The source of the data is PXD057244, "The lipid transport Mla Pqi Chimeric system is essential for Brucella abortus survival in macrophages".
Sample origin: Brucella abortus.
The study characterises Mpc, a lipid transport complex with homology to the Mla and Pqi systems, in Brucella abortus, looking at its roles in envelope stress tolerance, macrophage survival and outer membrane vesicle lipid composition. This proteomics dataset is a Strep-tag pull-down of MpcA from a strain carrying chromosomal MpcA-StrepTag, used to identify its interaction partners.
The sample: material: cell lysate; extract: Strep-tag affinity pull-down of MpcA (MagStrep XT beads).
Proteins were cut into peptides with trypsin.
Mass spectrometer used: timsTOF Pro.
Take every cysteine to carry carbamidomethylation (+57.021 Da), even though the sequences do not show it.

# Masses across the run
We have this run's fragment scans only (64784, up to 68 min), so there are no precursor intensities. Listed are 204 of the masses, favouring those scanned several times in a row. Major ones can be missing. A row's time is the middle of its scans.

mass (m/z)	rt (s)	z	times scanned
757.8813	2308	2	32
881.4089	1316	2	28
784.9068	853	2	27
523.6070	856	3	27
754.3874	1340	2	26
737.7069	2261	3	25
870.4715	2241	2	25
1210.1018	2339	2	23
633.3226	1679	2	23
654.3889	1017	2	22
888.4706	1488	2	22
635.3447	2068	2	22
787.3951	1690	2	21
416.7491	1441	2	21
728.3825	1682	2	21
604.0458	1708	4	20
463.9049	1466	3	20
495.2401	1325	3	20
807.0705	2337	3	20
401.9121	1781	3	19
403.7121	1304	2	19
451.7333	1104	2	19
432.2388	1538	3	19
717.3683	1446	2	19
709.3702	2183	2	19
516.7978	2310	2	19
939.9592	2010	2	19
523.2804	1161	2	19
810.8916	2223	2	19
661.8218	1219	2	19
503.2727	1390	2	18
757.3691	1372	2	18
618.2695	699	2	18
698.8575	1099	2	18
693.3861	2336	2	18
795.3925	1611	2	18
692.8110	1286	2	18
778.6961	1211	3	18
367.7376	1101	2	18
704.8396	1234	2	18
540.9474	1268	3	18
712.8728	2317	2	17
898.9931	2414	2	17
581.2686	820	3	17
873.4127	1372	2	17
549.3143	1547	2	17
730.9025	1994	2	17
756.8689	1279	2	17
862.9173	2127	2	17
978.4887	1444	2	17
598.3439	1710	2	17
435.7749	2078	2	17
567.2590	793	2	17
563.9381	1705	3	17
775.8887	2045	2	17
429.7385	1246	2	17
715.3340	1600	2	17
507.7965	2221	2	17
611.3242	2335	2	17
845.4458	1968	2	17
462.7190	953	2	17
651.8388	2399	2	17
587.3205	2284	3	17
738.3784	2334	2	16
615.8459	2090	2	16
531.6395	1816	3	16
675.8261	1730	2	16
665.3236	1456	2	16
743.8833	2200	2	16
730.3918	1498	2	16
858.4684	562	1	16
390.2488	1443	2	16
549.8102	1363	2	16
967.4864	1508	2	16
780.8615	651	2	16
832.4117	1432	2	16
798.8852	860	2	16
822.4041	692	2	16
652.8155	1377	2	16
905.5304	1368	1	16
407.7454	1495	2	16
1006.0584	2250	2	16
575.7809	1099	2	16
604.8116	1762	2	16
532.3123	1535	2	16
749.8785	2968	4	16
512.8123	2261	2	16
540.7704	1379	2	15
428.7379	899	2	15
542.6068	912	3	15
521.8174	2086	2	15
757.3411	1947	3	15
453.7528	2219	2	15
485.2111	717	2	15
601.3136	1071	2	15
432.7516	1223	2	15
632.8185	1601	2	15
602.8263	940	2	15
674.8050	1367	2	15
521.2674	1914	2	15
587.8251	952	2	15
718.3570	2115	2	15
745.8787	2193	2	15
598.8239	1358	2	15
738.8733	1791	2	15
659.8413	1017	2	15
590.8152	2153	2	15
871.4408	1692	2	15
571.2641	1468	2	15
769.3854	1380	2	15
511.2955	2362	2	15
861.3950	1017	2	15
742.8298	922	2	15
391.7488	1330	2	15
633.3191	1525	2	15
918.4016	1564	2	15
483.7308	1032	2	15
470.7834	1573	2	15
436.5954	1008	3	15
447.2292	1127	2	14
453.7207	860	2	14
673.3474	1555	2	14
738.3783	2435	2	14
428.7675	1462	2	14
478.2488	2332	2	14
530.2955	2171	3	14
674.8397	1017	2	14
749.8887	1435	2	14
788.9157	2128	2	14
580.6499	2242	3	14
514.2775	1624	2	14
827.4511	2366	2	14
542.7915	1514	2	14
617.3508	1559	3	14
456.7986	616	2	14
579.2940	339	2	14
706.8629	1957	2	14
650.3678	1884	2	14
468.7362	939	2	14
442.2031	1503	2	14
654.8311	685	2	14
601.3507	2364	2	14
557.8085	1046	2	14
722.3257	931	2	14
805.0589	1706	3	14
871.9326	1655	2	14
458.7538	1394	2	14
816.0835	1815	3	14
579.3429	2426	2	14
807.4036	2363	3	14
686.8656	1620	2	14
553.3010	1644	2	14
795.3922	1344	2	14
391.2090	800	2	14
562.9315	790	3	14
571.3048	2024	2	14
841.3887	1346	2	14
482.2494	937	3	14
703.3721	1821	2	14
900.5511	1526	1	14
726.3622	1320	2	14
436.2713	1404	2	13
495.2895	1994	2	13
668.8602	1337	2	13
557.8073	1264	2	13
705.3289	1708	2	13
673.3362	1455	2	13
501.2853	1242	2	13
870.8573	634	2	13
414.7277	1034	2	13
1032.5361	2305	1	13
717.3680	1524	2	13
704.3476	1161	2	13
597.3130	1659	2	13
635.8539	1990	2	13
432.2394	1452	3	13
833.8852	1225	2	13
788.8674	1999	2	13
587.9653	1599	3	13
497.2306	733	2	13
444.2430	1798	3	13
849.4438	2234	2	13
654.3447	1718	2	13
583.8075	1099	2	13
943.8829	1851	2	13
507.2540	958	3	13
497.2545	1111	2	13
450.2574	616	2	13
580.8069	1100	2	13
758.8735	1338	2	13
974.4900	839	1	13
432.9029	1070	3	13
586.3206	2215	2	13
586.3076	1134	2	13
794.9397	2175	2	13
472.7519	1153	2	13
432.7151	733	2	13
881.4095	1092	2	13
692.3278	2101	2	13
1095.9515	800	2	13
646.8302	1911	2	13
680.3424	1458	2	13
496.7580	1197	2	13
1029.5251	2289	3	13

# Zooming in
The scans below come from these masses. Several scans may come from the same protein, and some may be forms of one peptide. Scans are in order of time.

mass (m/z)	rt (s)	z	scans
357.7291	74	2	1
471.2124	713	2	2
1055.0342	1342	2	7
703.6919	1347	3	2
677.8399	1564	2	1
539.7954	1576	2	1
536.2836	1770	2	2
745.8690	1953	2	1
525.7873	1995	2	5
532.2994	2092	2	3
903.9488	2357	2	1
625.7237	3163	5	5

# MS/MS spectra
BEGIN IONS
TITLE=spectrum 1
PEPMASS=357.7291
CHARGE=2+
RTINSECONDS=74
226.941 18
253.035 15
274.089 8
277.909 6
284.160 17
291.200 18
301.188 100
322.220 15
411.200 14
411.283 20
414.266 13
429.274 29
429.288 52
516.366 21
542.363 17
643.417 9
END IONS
Shortlist:
* ATLKPGK - 99%
Annotation:
m/z 301.188: y(3)
m/z 429.288: y(4)
m/z 542.363: y(5)
m/z 284.160: y(3)-NH3
m/z 414.266: b(4)
m/z 643.417: y(6)

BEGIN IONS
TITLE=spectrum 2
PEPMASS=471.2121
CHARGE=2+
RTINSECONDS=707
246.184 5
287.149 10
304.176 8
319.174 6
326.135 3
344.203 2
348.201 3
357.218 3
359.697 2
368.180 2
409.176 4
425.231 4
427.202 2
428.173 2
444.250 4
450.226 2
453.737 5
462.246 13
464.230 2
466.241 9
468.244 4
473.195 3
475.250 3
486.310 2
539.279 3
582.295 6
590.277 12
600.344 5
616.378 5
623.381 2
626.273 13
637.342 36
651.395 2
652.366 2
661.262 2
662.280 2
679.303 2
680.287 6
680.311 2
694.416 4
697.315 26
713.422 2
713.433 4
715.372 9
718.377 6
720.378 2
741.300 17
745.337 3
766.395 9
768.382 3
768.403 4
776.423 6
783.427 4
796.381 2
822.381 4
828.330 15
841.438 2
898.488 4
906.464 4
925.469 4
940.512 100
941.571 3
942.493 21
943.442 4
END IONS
Shortlist:
* LSDCGYAR - 90%
Annotation:
m/z 741.300: y(6)
m/z 828.330: y(7)
m/z 626.273: y(5)
m/z 466.241: y(4)

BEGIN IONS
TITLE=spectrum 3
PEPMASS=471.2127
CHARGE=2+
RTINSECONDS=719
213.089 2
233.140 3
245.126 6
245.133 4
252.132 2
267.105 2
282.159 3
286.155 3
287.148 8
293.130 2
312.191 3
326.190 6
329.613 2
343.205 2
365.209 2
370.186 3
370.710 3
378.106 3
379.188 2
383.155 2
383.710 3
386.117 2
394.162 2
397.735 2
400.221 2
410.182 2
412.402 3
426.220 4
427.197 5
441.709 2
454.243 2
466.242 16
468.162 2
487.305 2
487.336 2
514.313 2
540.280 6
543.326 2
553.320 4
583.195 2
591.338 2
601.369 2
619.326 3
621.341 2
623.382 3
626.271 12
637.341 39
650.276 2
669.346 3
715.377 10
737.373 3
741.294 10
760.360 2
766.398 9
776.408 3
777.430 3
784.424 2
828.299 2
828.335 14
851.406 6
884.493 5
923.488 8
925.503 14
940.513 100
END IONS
The same precursor as scan 2 and at about the same time. Recurring here: scan 2's y(4), y(5), y(6) and y(7).
Shortlist:
* LSDCGYAR - 90%
Annotation:
m/z 466.242: y(4)
m/z 828.335: y(7)
m/z 626.271: y(5)
m/z 741.294: y(6)

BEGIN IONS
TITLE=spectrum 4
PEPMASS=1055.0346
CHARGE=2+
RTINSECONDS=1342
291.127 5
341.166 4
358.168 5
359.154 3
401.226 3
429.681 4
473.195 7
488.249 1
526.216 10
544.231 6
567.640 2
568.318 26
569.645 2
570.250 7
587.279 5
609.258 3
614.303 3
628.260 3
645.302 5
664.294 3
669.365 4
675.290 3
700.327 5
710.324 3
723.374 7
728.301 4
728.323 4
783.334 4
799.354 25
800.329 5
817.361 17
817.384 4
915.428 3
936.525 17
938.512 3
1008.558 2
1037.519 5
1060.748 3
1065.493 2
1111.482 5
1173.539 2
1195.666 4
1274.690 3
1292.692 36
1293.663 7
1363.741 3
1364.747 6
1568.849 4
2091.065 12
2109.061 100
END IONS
Shortlist:
* DTGQAATTAPSTAPVATPAPQR - 90%
Annotation:
m/z 2109.061: parent
m/z 1292.692: y(13)
m/z 568.318: y(5)
m/z 799.354: b(9)-H2O
m/z 936.525: y(9)
m/z 817.361: b(9)
m/z 526.216: b(6)-H2O
m/z 473.195: b(5)
m/z 723.374: y(7)-NH3
m/z 544.231: b(6)
m/z 800.329: b(9)-NH3
m/z 669.365: y(6)
m/z 1195.666: y(12)
m/z 728.323: b(8)-H2O
m/z 628.260: b(7)-NH3
m/z 1274.690: y(13)-H2O
m/z 1363.741: y(14)
m/z 1173.539: b(13)

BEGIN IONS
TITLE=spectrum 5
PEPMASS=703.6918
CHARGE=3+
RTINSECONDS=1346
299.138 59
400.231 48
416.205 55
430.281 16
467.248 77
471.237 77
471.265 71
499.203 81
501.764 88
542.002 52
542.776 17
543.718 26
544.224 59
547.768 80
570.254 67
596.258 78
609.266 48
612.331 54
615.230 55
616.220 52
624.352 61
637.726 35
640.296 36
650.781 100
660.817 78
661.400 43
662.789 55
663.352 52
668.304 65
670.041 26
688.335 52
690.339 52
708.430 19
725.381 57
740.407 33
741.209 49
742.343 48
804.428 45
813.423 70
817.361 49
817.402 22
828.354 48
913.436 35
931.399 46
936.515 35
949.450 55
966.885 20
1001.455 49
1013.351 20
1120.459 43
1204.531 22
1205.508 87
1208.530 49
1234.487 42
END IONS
Shortlist:
* DTGQAATTAPSTAPVATPAPQR - 90%
Annotation:
m/z 471.265: y(4)
m/z 817.361: b(9)
m/z 1001.455: b(11)
m/z 400.231: y(3)
m/z 936.515: y(9)
m/z 740.407: y(7)

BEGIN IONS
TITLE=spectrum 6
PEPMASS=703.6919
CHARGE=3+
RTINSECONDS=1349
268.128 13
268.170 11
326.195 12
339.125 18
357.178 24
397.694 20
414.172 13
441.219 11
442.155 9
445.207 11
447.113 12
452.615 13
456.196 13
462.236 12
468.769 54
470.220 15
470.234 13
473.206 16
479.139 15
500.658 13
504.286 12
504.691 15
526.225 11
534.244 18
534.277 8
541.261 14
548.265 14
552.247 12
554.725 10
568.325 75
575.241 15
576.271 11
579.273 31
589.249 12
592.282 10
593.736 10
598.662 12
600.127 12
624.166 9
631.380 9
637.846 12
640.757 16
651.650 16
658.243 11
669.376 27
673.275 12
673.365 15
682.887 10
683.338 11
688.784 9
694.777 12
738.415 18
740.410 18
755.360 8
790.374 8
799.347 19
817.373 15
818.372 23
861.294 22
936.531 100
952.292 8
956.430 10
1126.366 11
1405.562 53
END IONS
Same precursor as scan 5 and at about the same time. Shared peaks include scan 5's b(9), y(7) and y(9).
Shortlist:
* DTGQAATTAPSTAPVATPAPQR - 90%
Annotation:
m/z 936.531: y(9)
m/z 568.325: y(5)
m/z 468.769: y(9)++
m/z 669.376: y(6)
m/z 357.178: int(TAPS)
m/z 740.410: y(7)
m/z 473.206: b(5)
m/z 673.365: y(14)-H2O++
m/z 817.373: b(9)
m/z 504.286: y(10)++
m/z 637.846: y(13)-H2O++
m/z 445.207: a(5)
m/z 268.170: int(APV)
m/z 526.225: b(6)-H2O

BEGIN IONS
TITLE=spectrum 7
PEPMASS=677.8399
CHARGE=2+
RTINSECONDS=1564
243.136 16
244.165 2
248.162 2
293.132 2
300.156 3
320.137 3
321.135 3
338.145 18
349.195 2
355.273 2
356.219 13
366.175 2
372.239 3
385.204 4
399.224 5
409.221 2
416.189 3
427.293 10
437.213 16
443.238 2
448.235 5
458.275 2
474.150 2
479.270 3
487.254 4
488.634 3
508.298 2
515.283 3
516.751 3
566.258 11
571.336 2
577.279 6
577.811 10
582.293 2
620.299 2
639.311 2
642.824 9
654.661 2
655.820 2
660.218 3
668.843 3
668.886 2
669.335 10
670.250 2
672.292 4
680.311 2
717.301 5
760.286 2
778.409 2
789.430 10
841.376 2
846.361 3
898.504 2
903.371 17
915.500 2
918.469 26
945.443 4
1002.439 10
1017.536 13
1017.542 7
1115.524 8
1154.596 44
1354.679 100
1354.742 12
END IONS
Shortlist:
* AEHVEIVEMAAR - 99%
Annotation:
m/z 1354.679: parent
m/z 1154.596: y(10)
m/z 918.469: y(8)
m/z 338.145: b(3)
m/z 437.213: b(4)
m/z 566.258: b(5)
m/z 577.811: y(10)++
m/z 669.335: parent-NH3++
m/z 789.430: y(7)
m/z 1017.542: y(9)
m/z 577.279: y(5)
m/z 448.235: y(4)
m/z 668.843: parent-H2O++
m/z 320.137: b(3)-H2O
m/z 366.175: int(EHV)
m/z 409.221: a(4)
m/z 778.409: b(7)

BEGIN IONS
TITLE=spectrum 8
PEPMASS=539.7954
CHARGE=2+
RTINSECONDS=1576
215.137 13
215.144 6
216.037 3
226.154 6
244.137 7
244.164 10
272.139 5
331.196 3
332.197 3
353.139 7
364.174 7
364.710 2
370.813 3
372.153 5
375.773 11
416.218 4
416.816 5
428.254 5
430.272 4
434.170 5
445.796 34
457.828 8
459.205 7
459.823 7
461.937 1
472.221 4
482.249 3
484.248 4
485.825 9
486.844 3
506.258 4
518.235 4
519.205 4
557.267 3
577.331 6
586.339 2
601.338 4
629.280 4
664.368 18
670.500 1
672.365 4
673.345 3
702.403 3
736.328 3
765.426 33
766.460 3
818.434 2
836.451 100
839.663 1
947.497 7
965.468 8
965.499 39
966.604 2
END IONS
Shortlist:
* IEATSFVSPK - 99%
Annotation:
m/z 836.451: y(8)
m/z 965.499: y(9)
m/z 765.426: y(7)
m/z 664.368: y(6)
m/z 215.137: a(2)
m/z 244.164: y(2)
m/z 947.497: y(9)-H2O
m/z 577.331: y(5)
m/z 226.154: y(2)-H2O
m/z 484.248: b(5)-H2O
m/z 430.272: y(4)
m/z 331.196: y(3)
m/z 818.434: y(8)-H2O

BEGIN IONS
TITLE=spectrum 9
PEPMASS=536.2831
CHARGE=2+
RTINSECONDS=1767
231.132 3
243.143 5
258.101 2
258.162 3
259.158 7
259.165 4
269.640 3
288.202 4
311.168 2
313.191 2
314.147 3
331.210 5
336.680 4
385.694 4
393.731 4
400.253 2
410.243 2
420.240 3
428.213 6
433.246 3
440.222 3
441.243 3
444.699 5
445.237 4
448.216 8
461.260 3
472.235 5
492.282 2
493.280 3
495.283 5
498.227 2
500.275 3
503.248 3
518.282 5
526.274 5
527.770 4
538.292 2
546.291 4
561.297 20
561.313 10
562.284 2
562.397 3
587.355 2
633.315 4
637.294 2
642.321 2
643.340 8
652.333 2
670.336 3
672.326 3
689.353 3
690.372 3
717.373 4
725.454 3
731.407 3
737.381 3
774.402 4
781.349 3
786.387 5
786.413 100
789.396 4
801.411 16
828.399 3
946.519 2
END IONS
Shortlist:
* WVPQLADSR - 98%
Annotation:
m/z 786.413: y(7)
m/z 561.297: y(5)
m/z 448.216: y(4)
m/z 428.213: int(QLAD)
m/z 527.770: parent-NH3++
m/z 258.162: a(2)
m/z 672.326: y(6)-NH3
m/z 689.353: y(6)

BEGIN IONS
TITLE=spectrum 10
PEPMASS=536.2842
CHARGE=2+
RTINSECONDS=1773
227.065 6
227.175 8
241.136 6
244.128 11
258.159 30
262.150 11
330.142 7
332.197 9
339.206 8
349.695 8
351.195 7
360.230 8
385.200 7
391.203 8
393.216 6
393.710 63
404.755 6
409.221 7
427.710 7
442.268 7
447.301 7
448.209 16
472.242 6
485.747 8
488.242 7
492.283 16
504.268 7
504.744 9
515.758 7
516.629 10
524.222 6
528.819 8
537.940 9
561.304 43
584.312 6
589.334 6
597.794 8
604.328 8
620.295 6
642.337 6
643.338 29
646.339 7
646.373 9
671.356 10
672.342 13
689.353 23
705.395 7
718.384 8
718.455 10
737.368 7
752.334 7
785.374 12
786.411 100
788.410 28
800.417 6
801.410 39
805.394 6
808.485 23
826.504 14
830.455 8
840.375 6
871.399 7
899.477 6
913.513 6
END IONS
Same precursor as scan 9 and at about the same time. Recurring here: that scan's y(4), y(5), y(6) and y(7).
Shortlist:
* WVPQLADSR - 99%
Annotation:
m/z 786.411: y(7)
m/z 393.710: y(7)++
m/z 561.304: y(5)
m/z 258.159: a(2)
m/z 689.353: y(6)
m/z 448.209: y(4)
m/z 672.342: y(6)-NH3
m/z 262.150: y(2)
m/z 671.356: y(6)-H2O
m/z 385.200: y(7)-NH3++

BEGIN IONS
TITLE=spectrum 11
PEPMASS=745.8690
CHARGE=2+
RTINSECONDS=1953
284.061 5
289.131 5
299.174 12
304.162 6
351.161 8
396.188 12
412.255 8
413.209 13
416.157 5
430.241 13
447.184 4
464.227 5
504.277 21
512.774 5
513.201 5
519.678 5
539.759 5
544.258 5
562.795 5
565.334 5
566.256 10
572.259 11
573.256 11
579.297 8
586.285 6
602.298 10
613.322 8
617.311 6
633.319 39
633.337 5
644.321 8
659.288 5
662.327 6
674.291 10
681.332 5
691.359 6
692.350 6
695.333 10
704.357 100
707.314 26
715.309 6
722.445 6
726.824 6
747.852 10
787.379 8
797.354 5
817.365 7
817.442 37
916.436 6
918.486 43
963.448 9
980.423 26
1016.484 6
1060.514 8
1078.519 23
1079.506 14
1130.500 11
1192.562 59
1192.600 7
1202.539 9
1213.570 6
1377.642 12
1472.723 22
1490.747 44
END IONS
Shortlist:
* ANINCTIAESIER - 99%
Annotation:
m/z 704.357: y(6)
m/z 1192.562: y(10)
m/z 918.486: y(8)
m/z 633.319: y(5)
m/z 817.442: y(7)
m/z 1078.519: y(9)
m/z 504.277: y(4)
m/z 413.209: b(4)
m/z 396.188: b(4)-NH3
m/z 299.174: b(3)
m/z 674.291: b(6)
m/z 644.321: y(11)-H2O++
m/z 1060.514: y(9)-H2O
m/z 787.379: b(7)
m/z 304.162: y(2)
m/z 539.759: y(9)++

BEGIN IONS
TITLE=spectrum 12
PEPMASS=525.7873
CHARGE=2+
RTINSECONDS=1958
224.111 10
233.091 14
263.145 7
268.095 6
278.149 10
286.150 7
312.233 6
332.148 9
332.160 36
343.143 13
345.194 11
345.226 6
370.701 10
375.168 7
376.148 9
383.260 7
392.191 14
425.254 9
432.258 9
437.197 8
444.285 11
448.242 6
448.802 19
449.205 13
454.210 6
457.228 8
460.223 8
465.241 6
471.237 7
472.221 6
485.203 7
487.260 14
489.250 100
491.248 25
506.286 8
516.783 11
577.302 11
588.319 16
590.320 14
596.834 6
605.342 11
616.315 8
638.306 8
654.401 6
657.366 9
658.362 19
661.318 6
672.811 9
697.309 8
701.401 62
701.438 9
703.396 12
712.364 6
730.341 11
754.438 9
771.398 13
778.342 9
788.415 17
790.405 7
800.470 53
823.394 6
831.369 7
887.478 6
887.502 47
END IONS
Shortlist:
* YSVLVPNMK - 99%
Annotation:
m/z 489.250: y(4)
m/z 701.401: y(6)
m/z 800.470: y(7)
m/z 887.502: y(8)
m/z 332.160: b(3)-H2O
m/z 588.319: y(5)
m/z 233.091: b(2)-H2O
m/z 392.191: y(3)
m/z 343.143: int(PNM)
m/z 516.783: parent-H2O++
m/z 278.149: y(2)
m/z 375.168: y(3)-NH3
m/z 471.237: y(4)-H2O
m/z 286.150: y(5)-NH3++
m/z 472.221: y(4)-NH3

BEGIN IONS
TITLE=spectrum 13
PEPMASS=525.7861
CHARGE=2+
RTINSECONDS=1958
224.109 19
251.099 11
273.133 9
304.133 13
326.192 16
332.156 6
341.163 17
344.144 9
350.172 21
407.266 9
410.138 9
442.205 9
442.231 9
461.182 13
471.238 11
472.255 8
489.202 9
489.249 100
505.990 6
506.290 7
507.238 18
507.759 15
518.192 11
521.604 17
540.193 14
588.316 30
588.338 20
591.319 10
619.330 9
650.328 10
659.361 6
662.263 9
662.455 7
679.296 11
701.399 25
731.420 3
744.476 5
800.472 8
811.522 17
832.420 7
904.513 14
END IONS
The same precursor as scan 12 and at about the same time. Shared peaks include scan 12's y(4), y(5), y(6) and y(7).
Shortlist:
* YSVLVPNMK - 99%
Annotation:
m/z 489.249: y(4)
m/z 588.316: y(5)
m/z 701.399: y(6)
m/z 350.172: b(3)
m/z 251.099: b(2)
m/z 471.238: y(4)-H2O
m/z 800.472: y(7)
m/z 332.156: b(3)-H2O

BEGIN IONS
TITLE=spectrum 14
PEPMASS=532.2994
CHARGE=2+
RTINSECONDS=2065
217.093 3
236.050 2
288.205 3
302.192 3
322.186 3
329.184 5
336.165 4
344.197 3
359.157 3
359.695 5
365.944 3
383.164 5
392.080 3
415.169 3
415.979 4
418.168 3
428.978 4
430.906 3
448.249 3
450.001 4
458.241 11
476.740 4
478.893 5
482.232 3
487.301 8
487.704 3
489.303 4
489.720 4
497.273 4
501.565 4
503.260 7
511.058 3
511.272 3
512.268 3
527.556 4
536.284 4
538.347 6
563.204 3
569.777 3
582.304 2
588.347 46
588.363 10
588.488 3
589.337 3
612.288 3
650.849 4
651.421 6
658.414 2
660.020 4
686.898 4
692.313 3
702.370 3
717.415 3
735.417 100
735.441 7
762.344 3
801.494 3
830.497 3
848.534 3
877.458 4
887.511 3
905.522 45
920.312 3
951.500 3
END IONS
Shortlist:
* SAGLFTQALR - 99%
Annotation:
m/z 735.417: y(6)
m/z 588.347: y(5)
m/z 905.522: y(8)
m/z 458.241: b(5)-H2O
m/z 487.301: y(4)
m/z 329.184: b(4)
m/z 359.695: y(6)-NH3++
m/z 830.497: y(7)-H2O
m/z 887.511: y(8)-H2O
m/z 288.205: y(2)

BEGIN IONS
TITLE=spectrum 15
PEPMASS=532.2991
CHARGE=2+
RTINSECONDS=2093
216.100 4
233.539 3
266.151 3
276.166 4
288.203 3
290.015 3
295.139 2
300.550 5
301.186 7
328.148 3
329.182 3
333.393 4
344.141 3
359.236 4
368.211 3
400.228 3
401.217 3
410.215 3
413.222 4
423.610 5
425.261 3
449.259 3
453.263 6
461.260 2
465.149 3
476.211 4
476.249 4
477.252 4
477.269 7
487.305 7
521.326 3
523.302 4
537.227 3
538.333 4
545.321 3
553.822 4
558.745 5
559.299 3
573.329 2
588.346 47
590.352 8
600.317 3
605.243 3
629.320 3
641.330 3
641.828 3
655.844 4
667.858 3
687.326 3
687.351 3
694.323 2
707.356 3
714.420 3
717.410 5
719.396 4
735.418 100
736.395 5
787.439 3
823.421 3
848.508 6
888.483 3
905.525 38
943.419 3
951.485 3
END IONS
The same precursor as scan 14 and at about the same time. Shared peaks include that scan's b(4), y(2), y(4), y(5), y(6) and y(8).
Shortlist:
* SAGLFTQALR - 99%
Annotation:
m/z 735.418: y(6)
m/z 588.346: y(5)
m/z 905.525: y(8)
m/z 487.305: y(4)
m/z 301.186: a(4)
m/z 848.508: y(7)
m/z 453.263: y(8)++
m/z 717.410: y(6)-H2O
m/z 359.236: y(3)
m/z 523.302: parent-H2O++
m/z 216.100: b(3)
m/z 476.249: b(5)
m/z 687.351: b(7)-H2O
m/z 288.203: y(2)
m/z 329.182: b(4)
m/z 368.211: y(6)++
m/z 888.483: y(8)-NH3

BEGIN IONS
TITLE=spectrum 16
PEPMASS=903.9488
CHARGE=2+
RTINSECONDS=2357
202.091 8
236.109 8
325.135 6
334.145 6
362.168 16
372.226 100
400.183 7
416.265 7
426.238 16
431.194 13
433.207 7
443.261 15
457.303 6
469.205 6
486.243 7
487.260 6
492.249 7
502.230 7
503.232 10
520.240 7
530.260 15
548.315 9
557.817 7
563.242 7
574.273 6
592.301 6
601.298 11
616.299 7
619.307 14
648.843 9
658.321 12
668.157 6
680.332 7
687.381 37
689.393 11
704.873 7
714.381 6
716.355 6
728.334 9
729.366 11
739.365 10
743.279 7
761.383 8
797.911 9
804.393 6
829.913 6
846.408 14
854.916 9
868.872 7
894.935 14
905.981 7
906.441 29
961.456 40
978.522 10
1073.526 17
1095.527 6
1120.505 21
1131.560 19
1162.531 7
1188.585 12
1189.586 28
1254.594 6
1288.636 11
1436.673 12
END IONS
Shortlist:
* VFDASVGGLGGCPFAPGAK - 99%
Annotation:
m/z 372.226: y(4)
m/z 961.456: y(10)
m/z 687.381: y(7)
m/z 1120.505: b(12)
m/z 1131.560: y(12)
m/z 426.238: y(5)-NH3
m/z 362.168: b(3)
m/z 443.261: y(5)
m/z 894.935: parent-H2O++
m/z 619.307: b(6)
m/z 1188.585: y(13)
m/z 658.321: b(7)-H2O
m/z 601.298: b(6)-H2O
m/z 502.230: b(5)-H2O
m/z 520.240: b(5)
m/z 433.207: b(4)

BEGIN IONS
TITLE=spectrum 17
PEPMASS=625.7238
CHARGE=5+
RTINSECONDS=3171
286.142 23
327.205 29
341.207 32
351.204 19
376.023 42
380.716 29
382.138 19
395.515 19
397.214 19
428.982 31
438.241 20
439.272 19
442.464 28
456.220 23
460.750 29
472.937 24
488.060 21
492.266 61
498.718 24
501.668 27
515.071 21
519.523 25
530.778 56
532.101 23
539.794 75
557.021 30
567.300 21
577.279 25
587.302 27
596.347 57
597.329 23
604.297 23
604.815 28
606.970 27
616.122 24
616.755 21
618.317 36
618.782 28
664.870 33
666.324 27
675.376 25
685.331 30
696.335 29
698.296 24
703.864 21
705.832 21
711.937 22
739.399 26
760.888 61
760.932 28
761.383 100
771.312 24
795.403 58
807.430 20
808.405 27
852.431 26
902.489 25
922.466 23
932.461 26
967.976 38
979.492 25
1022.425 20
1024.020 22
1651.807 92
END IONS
Shortlist: unknown

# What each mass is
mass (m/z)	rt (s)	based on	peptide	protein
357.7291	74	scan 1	ATLKPGK	Lipoprotein, hypothetical (Q57BY5)
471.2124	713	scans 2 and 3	LSDCGYAR	mvaB
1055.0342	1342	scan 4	DTGQAATTAPSTAPVATPAPQR	Lipoprotein, hypothetical (Q57BY5)
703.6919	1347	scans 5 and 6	DTGQAATTAPSTAPVATPAPQR	Lipoprotein, hypothetical (Q57BY5)
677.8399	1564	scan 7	AEHVEIVEMAAR	mvaB
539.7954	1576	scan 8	IEATSFVSPK	mvaB
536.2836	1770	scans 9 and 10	WVPQLADSR	mvaB
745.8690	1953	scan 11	ANINCTIAESIER	mvaB
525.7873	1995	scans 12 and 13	YSVLVPNMK	mvaB
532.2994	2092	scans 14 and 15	SAGLFTQALR	mvaB
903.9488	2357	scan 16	VFDASVGGLGGCPFAPGAK	mvaB
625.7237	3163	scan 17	unknown	-

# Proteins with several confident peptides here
- Scans 1, 4, 5 and 6: 2 peptides of Lipoprotein, hypothetical (BruAb1_1521, Q57BY5). These scans cover residues 38-66 of its 184 residues.
- Scans 2, 3, 7, 8, 9, 10, 11, 12, 13, 14, 15 and 16: 8 peptides of 3-hydroxy 3-methylglutarate-CoA lyase (mvaB, Q57FZ5). These scans cover residues 2-13, 35-61, 75-83, 109-121, 227-245 and 273-282 of its 287 residues.